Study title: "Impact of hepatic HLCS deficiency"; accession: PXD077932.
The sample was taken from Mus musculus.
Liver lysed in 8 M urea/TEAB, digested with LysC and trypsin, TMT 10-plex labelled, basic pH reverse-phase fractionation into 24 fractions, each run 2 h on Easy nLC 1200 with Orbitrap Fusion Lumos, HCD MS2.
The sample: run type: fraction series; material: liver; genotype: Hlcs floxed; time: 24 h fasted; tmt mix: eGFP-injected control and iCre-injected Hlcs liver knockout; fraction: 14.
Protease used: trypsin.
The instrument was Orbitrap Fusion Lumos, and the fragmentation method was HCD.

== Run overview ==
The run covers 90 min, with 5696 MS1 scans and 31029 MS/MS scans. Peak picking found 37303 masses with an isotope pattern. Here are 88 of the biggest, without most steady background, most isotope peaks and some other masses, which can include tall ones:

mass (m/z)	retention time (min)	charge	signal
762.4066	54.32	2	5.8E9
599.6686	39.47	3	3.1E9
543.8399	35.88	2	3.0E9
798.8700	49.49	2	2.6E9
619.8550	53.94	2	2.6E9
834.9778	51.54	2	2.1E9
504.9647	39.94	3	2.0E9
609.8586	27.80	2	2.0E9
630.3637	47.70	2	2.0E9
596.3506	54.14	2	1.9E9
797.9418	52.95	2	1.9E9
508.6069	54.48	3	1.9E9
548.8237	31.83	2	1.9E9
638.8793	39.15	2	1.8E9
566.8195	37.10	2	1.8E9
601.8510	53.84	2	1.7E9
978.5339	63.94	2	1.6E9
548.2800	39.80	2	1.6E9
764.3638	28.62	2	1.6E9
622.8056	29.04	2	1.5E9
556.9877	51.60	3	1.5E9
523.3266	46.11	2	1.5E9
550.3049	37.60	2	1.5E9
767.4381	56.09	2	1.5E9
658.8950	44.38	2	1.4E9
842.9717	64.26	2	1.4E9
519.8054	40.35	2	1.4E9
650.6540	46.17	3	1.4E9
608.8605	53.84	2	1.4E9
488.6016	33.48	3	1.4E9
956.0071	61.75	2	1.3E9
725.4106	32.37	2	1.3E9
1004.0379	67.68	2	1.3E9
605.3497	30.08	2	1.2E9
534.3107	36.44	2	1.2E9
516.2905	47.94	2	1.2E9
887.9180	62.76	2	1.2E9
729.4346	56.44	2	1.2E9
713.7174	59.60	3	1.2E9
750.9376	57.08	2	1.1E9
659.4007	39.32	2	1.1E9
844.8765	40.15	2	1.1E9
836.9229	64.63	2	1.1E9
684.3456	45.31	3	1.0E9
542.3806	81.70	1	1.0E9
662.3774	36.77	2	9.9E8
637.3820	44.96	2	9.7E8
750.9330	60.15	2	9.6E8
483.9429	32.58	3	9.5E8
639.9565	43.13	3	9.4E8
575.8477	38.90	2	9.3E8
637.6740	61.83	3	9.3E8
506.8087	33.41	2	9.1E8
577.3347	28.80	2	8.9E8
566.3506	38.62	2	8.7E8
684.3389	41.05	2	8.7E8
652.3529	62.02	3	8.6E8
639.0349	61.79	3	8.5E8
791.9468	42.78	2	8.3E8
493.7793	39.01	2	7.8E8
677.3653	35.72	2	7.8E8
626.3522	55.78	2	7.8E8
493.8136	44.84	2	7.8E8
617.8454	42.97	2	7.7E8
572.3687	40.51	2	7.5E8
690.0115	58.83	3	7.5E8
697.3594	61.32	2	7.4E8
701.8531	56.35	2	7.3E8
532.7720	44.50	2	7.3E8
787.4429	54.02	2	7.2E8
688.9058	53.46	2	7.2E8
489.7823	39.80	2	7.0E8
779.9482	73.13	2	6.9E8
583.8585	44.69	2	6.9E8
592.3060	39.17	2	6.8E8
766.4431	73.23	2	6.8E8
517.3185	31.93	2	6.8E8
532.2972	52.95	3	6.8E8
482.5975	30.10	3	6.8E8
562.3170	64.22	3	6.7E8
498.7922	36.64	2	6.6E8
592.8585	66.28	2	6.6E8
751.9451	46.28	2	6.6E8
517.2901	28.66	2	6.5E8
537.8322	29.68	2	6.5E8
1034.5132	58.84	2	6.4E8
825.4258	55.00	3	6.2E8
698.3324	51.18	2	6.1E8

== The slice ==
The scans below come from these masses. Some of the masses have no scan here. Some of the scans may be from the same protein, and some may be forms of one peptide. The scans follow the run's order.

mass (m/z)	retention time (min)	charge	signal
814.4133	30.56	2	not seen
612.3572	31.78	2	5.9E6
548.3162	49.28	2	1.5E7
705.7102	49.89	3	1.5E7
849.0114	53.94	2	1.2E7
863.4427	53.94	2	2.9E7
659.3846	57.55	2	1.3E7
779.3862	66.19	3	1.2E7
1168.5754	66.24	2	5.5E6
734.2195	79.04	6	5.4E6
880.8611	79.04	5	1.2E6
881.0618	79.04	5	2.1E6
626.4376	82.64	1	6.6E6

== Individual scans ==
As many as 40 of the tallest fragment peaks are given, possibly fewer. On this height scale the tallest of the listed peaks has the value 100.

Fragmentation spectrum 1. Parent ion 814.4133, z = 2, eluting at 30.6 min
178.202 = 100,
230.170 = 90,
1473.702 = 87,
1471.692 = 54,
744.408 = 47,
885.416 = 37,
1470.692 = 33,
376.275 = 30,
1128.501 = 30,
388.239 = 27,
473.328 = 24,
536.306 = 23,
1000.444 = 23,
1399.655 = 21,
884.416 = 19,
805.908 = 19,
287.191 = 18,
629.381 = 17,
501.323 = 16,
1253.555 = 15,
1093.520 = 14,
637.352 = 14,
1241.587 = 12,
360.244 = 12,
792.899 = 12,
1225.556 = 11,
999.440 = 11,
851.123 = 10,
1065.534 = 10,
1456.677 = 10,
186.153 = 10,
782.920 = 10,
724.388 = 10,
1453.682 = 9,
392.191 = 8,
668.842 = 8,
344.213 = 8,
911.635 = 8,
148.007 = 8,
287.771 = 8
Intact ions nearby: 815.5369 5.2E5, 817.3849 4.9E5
Assignment: [+229.1629]-GTIQDC[+57.0215]STC[+57.0215]K[+229.1629]
P(correct): 99%
Next best: none found
Source protein: Integrin alpha-1 (Itga1, Q3V3R4)
Assignments: 230.170 [cleaved tag] | 287.191 [b1] | 360.244 [a2] | 376.275 [y1] | 388.239 [b2] | 473.328 [a3] | 501.323 [b3] | 536.306 [y2] | 629.381 [b4] | 637.352 [y3] | 724.388 [y4] | 744.408 [b5] | 884.416 [y5] | 999.440 [y6]

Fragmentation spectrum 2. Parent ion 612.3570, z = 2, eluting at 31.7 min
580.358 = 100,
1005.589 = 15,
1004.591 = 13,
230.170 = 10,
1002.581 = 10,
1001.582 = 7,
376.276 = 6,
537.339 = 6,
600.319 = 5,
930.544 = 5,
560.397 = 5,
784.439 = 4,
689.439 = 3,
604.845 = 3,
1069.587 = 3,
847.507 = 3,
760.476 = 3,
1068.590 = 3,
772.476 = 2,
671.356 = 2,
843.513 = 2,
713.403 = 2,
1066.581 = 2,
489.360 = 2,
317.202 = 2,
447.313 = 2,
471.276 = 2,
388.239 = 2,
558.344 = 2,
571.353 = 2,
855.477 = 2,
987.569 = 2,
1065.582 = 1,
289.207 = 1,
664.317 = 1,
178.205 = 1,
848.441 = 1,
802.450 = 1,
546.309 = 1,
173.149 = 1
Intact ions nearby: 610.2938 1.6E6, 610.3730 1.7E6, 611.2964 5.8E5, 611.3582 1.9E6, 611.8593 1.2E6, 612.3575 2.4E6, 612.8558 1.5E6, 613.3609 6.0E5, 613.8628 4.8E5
Assignment: [+229.1629]-M[+15.9949]SAELAK[+229.1629]
P(correct): 85%
Next best: [+229.1629]-SAM[+15.9949]EALK[+229.1629] (prob. 5%)
The evidence is split between these peptides.
Source protein: La-related protein 1 (Larp1, Q6ZQ58)
Assignments for the leading candidate: 230.170 [cleaved tag] | 376.276 [y1] | 447.313 [y2] | 471.276 [b3-CH4SO] | 560.397 [y3] | 580.358 [precursor-CH4SO++] | 600.319 [b4-CH4SO] | 664.317 [b4] | 689.439 [y4] | 713.403 [b5-CH4SO] | 760.476 [y5] | 784.439 [b6-CH4SO] | 847.507 [y6] | 848.441 [b6]

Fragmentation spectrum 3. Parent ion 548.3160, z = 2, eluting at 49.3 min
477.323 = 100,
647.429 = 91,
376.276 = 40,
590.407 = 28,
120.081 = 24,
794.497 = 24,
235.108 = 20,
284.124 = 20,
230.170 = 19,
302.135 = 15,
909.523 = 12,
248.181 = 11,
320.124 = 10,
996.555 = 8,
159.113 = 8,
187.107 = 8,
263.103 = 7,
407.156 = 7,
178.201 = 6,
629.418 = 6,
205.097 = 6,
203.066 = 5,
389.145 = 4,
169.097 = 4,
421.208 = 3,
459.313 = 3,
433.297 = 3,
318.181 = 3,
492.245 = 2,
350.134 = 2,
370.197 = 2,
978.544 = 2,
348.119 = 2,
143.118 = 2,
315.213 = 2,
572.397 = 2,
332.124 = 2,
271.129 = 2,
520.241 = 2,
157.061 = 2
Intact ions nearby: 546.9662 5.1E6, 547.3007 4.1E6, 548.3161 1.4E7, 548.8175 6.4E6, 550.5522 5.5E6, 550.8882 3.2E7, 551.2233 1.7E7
Assignment: VSDFGLTK[+229.1629]
P(correct): 99%
Next best: none found
Source protein: Tyrosine-protein kinase CSK (Csk, P41241)
Assignments: 120.081 [immonium F] | 159.113 [a2] | 169.097 [b2-H2O] | 187.107 [b2] | 203.066 [int(SD)] | 205.097 [int(FG)] | 230.170 [cleaved tag] | 235.108 [int(DF-CO)] | 263.103 [int(DF)] | 284.124 [b3-H2O] | 302.135 [b3] | 315.213 [y4-H2O++] | 318.181 [int(FGL)] | 320.124 [int(DFG)] | 332.124 [int(SDF-H2O)] | 350.134 [int(SDF)] | 376.276 [y1] | 407.156 [int(SDFG)] | 459.313 [y2-H2O] | 477.323 [y2] | 572.397 [y3-H2O] | 590.407 [y3] | 629.418 [y4-H2O] | 647.429 [y4] | 794.497 [y5] | 909.523 [y6] | 978.544 [y7-H2O] | 996.555 [y7]

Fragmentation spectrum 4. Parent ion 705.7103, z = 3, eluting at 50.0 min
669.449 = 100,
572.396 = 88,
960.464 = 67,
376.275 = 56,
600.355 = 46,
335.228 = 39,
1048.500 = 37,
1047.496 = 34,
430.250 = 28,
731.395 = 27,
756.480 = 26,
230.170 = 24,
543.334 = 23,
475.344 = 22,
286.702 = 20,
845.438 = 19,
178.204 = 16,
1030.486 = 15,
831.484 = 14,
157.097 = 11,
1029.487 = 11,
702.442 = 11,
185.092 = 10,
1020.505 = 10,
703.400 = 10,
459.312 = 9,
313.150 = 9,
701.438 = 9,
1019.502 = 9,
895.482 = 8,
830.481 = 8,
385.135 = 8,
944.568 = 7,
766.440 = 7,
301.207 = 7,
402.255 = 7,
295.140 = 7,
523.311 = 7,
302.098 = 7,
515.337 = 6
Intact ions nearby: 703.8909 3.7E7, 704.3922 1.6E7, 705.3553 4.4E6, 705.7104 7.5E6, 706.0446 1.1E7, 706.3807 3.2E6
Assignment: [+229.1629]-AELGMNDSPSQSPPVK[+229.1629]
P(correct): 99%
Next best: none found
Source protein: Acetyl-coenzyme A synthetase, cytoplasmic (Acss2, Q9QXG4)
Assignments: 157.097 [int(SP-CO)] | 185.092 [int(SP)] | 230.170 [cleaved tag] | 286.702 [y3++] | 295.140 [int(PSQ-H2O)] | 301.207 [b1] | 313.150 [int(PSQ)] | 335.228 [y4++] | 376.275 [y1] | 402.255 [a2] | 430.250 [b2] | 475.344 [y2] | 515.337 [a3] | 543.334 [b3] | 572.396 [y3] | 600.355 [b4] | 669.449 [y4] | 703.400 [a5] | 731.395 [b5] | 756.480 [y5] | 845.438 [b6] | 960.464 [b7] | 1019.502 [a8] | 1020.505 [a8 M+1] | 1029.487 [b8-H2O] | 1047.496 [b8] | 1048.500 [b8 M+1]

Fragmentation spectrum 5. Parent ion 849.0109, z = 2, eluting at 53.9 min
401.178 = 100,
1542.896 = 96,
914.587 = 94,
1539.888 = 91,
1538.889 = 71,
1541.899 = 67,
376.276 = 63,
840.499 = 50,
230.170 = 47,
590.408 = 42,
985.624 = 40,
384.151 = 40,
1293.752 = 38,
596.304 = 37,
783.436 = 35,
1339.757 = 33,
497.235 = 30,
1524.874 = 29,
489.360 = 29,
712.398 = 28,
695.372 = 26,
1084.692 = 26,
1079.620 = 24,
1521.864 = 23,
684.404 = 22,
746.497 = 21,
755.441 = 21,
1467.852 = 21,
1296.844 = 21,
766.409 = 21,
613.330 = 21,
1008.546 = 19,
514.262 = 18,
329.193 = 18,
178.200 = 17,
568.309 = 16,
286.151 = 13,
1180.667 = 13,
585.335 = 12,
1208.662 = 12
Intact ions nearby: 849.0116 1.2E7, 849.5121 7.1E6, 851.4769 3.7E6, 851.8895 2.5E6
Assignment: REDLVVAPAGVTLK[+229.1629]
P(correct): 99%
Next best: none found
Source protein: Inosine-5'-monophosphate dehydrogenase 2 (Impdh2, P24547)
Assignments: 230.170 [cleaved tag] | 286.151 [b2] | 376.276 [y1] | 384.151 [b3-NH3] | 401.178 [b3] | 489.360 [y2] | 497.235 [b4-NH3] | 514.262 [b4] | 585.335 [a5] | 590.408 [y3] | 596.304 [b5-NH3] | 613.330 [b5] | 684.404 [a6] | 695.372 [b6-NH3] | 712.398 [b6] | 746.497 [y5] | 755.441 [a7] | 766.409 [b7-NH3] | 783.436 [b7] | 840.499 [precursor-NH3++] | 914.587 [y7] | 985.624 [y8] | 1008.546 [b10] | 1084.692 [y9] | 1180.667 [a12] | 1208.662 [b12] | 1296.844 [y11]

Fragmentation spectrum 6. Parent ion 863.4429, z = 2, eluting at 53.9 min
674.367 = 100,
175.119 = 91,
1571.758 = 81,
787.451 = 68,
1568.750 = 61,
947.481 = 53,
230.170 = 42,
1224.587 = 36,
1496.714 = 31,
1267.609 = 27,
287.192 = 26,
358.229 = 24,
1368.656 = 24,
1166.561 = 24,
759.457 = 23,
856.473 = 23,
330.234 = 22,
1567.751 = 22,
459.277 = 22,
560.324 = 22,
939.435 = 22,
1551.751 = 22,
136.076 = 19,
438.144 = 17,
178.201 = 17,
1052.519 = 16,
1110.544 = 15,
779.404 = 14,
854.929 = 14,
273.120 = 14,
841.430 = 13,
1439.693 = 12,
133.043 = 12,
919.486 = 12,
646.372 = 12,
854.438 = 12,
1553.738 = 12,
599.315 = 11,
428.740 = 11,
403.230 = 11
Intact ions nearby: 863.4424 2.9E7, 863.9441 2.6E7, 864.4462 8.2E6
Assignment: [+229.1629]-GATTNIC[+57.0215]YNVLDR
P(correct): 99%
Next best: none found
Source protein: Acetyl-coenzyme A synthetase, cytoplasmic (Acss2, Q9QXG4)
Assignments: 133.043 [immonium C(cam)] | 136.076 [immonium Y] | 175.119 [y1] | 230.170 [cleaved tag] | 273.120 [y2-NH3] | 287.192 [b1] | 330.234 [a2] | 358.229 [b2] | 403.230 [y3] | 438.144 [int(C[+57.0215]YN)] | 459.277 [b3] | 560.324 [b4] | 599.315 [y5-NH3] | 646.372 [a5] | 674.367 [b5] | 759.457 [a6] | 779.404 [y6] | 787.451 [b6] | 854.438 [precursor-H2O++] | 854.929 [precursor-NH3++] | 919.486 [a7] | 939.435 [y7] | 947.481 [b7] | 1052.519 [y8] | 1110.544 [b8] | 1166.561 [y9] | 1224.587 [b9] | 1267.609 [y10] | 1368.656 [y11] | 1439.693 [y12]

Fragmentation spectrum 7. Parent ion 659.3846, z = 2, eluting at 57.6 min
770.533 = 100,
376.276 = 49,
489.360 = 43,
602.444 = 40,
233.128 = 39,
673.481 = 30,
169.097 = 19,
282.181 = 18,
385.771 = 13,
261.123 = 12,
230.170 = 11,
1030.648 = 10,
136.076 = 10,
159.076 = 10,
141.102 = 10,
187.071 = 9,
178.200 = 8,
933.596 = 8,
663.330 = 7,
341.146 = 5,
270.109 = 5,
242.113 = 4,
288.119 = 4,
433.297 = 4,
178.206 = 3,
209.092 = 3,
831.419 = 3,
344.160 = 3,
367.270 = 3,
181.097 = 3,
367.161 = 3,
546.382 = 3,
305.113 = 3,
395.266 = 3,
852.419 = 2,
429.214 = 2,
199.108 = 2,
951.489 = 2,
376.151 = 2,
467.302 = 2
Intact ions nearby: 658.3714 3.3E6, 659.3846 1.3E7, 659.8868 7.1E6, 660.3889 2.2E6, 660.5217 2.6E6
Assignment: DATPYPALIK[+229.1629]
P(correct): 99%
Next best: none found
Source protein: Insulin-degrading enzyme (Ide, Q9JHR7)
Assignments: 136.076 [immonium Y] | 141.102 [int(PA-CO)] | 159.076 [a2] | 169.097 [int(PA)] | 181.097 [int(TP-H2O)] | 187.071 [b2] | 199.108 [int(TP)] | 230.170 [cleaved tag] | 233.128 [int(PY-CO)] | 261.123 [int(PY)] | 270.109 [b3-H2O] | 282.181 [int(PAL)] | 288.119 [b3] | 367.161 [b4-H2O] | 376.276 [y1] | 385.771 [y5++] | 395.266 [int(PALI)] | 429.214 [int(PYPA)] | 467.302 [y6++] | 489.360 [y2] | 602.444 [y3] | 673.481 [y4] | 770.533 [y5] | 933.596 [y6] | 1030.648 [y7]

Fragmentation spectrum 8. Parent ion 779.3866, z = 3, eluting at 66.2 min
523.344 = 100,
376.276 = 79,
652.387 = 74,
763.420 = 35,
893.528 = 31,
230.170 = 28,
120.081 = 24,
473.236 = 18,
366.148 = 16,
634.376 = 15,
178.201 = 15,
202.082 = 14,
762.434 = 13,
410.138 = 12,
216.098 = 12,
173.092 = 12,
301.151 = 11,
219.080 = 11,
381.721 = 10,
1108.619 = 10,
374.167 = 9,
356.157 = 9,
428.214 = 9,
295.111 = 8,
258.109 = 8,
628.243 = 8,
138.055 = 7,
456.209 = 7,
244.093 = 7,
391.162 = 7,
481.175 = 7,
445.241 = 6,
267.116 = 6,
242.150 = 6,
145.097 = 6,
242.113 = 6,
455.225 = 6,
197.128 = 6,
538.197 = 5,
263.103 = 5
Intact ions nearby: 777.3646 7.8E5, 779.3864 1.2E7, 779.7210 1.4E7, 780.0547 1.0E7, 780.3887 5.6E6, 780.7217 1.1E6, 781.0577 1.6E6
Assignment: ATSNVFAM[+15.9949]FDQSQIQEFK[+229.1629]
P(correct): 90%
Next best: none found
Source protein: Myosin regulatory light chain 12B (Myl12b, Q3THE2) (or a close relative)
Assignments: 120.081 [immonium F] | 145.097 [a2] | 173.092 [b2] | 202.082 [int(SN)] | 216.098 [int(QS)] | 219.080 [int(AM[+15.9949])] | 230.170 [cleaved tag] | 242.113 [b3-H2O] | 242.150 [int(QI)] | 244.093 [int(DQ)] | 258.109 [int(QE)] | 263.103 [int(FD)] | 267.116 [int(M[+15.9949]F-CO)] | 295.111 [int(M[+15.9949]F)] | 301.151 [int(SNV)] | 356.157 [b4-H2O] | 366.148 [int(FAM[+15.9949])] | 374.167 [b4] | 376.276 [y1] | 381.721 [y4-H2O++] | 391.162 [int(FDQ)] | 410.138 [int(M[+15.9949]FD)] | 445.241 [a5] | 455.225 [b5-H2O] | 456.209 [b5-NH3] | 473.236 [b5] | 481.175 [int(AM[+15.9949]FD)] | 523.344 [y2] | 538.197 [int(M[+15.9949]FDQ)] | 634.376 [y3-H2O] | 652.387 [y3] | 762.434 [y4-H2O] | 763.420 [y4-NH3] | 893.528 [y5] | 1108.619 [y7]

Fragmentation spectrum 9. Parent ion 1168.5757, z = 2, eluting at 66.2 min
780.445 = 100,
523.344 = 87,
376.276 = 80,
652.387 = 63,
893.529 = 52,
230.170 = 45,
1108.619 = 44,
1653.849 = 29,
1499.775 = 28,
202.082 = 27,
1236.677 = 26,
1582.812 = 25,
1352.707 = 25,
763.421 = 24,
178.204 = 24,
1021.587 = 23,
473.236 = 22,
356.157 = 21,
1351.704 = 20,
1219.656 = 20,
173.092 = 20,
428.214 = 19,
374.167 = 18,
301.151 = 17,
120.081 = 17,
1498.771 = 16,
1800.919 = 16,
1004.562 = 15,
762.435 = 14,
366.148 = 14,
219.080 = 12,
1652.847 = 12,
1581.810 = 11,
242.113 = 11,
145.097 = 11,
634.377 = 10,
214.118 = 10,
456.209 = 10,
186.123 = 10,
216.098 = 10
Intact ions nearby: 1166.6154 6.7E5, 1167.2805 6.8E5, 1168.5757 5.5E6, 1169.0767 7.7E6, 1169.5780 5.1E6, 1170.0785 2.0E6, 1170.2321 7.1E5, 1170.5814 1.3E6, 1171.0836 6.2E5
The same neutral mass as scan 8, in a different charge state and at about the same time. Shared peaks include that scan's b2, b4, b5, y1, y2, y3, y5 and y7.
Assignment: ATSNVFAM[+15.9949]FDQSQIQEFK[+229.1629]
P(correct): 99%
Next best: none found
Source protein: Myosin regulatory light chain 12B (Myl12b, Q3THE2) (or a close relative)
Assignments: 120.081 [immonium F] | 145.097 [a2] | 173.092 [b2] | 186.123 [int(NV-CO)] | 202.082 [int(SN)] | 214.118 [int(NV)] | 216.098 [int(QS)] | 219.080 [int(AM[+15.9949])] | 230.170 [cleaved tag] | 242.113 [b3-H2O] | 301.151 [int(SNV)] | 356.157 [b4-H2O] | 366.148 [int(FAM[+15.9949])] | 374.167 [b4] | 376.276 [y1] | 456.209 [b5-NH3] | 473.236 [b5] | 523.344 [y2] | 634.377 [y3-H2O] | 652.387 [y3] | 762.435 [y4-H2O] | 763.421 [y4-NH3] | 780.445 [y4] | 893.529 [y5] | 1004.562 [y6-NH3] | 1021.587 [y6] | 1108.619 [y7] | 1219.656 [y8-NH3] | 1236.677 [y8] | 1351.704 [y9] | 1352.707 [y9 M+1] | 1498.771 [y10] | 1499.775 [y10 M+1] | 1581.810 [y11-CH4SO] | 1652.847 [y12-CH4SO]

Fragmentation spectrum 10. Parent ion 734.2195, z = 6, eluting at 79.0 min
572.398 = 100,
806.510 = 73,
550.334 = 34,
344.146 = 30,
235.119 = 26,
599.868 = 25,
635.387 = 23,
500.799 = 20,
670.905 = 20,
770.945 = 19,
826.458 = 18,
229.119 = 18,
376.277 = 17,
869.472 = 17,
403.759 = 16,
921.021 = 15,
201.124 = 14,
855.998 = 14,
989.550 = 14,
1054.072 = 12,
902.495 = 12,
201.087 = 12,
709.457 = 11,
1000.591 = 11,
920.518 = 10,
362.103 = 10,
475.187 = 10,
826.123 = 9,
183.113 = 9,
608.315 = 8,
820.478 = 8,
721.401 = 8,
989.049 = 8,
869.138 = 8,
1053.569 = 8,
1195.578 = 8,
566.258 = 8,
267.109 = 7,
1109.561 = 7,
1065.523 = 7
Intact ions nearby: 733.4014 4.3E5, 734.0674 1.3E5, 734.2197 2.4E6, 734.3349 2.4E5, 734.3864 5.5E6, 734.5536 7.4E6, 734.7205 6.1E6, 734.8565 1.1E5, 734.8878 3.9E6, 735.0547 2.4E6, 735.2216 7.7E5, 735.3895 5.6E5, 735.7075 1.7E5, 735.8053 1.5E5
Assignment: IDDMLNVSGHLLSTAEVESALVEHEAVAEAAVVGHPHPVK[+229.1629]
P(correct): 99%
Next best: none found
Source protein: Acetyl-coenzyme A synthetase, cytoplasmic (Acss2, Q9QXG4)
Assignments: 201.087 [int(AE)] | 201.124 [a2] | 229.119 [b2] | 235.119 [int(HP)] | 267.109 [int(EH)] | 344.146 [b3] | 362.103 [int(DDM)] | 376.277 [y1] | 403.759 [y5++] | 475.187 [b4] | 500.799 [y7++] | 550.334 [y8++] | 572.398 [y3] | 599.868 [y9++] | 635.387 [y10++] | 670.905 [y11++] | 709.457 [y4] | 770.945 [y13++] | 806.510 [y5] | 820.478 [y14++] | 826.123 [y22+++] | 826.458 [y22+++ M+1] | 855.998 [y15++] | 869.138 [y23+++] | 869.472 [y23+++ M+1] | 920.518 [y16++] | 921.021 [y16++ M+1] | 989.049 [y17++] | 989.550 [y17++ M+1] | 1000.591 [y7] | 1053.569 [y18++] | 1054.072 [y18++ M+1] | 1195.578 [b11]

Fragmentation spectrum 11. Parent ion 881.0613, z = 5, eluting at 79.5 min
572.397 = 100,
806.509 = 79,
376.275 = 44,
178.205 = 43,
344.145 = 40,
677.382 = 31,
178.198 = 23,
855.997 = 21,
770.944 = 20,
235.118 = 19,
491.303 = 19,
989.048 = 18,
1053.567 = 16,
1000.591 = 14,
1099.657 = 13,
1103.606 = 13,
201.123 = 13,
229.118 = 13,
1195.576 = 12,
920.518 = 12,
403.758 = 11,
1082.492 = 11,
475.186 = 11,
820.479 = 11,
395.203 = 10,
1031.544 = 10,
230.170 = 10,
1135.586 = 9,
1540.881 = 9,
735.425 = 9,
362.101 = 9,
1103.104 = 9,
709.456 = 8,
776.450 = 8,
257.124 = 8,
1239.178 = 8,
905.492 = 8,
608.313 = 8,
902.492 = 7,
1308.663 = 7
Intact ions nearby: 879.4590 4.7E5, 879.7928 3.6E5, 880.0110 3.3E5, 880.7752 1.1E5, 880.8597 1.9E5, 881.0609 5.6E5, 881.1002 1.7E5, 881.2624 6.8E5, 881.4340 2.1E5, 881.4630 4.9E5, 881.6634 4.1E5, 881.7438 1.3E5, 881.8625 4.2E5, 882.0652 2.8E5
Relative to scan 10, the neutral mass is about 1.00 Da heavier. Shared peaks include scan 10's y5++, y7, y13++, y14++, y15++, y16++, y17++ and y18++.
Assignment: [+229.1629]-DMLNVSGHLLSTAEVESALVEHEAVAEAAVVGHPHPVK[+229.1629]
P(correct): 90%
Next best: none found
Source protein: Acetyl-coenzyme A synthetase, cytoplasmic (Acss2, Q9QXG4)
Assignments: 201.123 [int(LS)] | 229.118 [int(EV)] | 230.170 [cleaved tag] | 235.118 [int(HP)] | 376.275 [y1] | 395.203 [int(SGHL)] | 403.758 [y5++] | 572.397 [y3] | 709.456 [y4] | 735.425 [y12++] | 770.944 [y13++] | 806.509 [y5] | 820.479 [y14++] | 855.997 [y15++] | 920.518 [y16++] | 989.048 [y17++] | 1000.591 [y7] | 1031.544 [y28+++] | 1053.567 [y18++] | 1099.657 [y8] | 1103.104 [y19++] | 1103.606 [y19++ M+1] | 1540.881 [y13]

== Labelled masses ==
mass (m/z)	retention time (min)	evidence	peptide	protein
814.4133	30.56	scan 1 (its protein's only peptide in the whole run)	[+229.1629]-GTIQDC[+57.0215]STC[+57.0215]K[+229.1629]	Itga1 (rests on one peptide)
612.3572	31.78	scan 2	[+229.1629]-M[+15.9949]SAELAK[+229.1629]	Larp1
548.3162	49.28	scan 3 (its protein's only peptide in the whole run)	VSDFGLTK[+229.1629]	Csk (rests on one peptide)
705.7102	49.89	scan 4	[+229.1629]-AELGMNDSPSQSPPVK[+229.1629]	Acss2
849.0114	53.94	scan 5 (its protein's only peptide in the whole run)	REDLVVAPAGVTLK[+229.1629]	Impdh2 (rests on one peptide)
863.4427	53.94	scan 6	[+229.1629]-GATTNIC[+57.0215]YNVLDR	Acss2
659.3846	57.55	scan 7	DATPYPALIK[+229.1629]	Ide
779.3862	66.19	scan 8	ATSNVFAM[+15.9949]FDQSQIQEFK[+229.1629]	Myl12b (or a close relative)
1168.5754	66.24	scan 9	ATSNVFAM[+15.9949]FDQSQIQEFK[+229.1629]	Myl12b (or a close relative)
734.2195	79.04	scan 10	IDDMLNVSGHLLSTAEVESALVEHEAVAEAAVVGHPHPVK[+229.1629]	Acss2
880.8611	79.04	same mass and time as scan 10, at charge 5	IDDMLNVSGHLLSTAEVESALVEHEAVAEAAVVGHPHPVK[+229.1629]	Acss2
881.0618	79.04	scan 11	[+229.1629]-DMLNVSGHLLSTAEVESALVEHEAVAEAAVVGHPHPVK[+229.1629]	Acss2
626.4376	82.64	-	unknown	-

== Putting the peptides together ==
- Scans 4, 6, 10 and 11: 4 peptides of Acetyl-coenzyme A synthetase, cytoplasmic (Acss2, Q9QXG4). These scans cover residues 98-110, 256-271 and 568-607 of its 701 residues.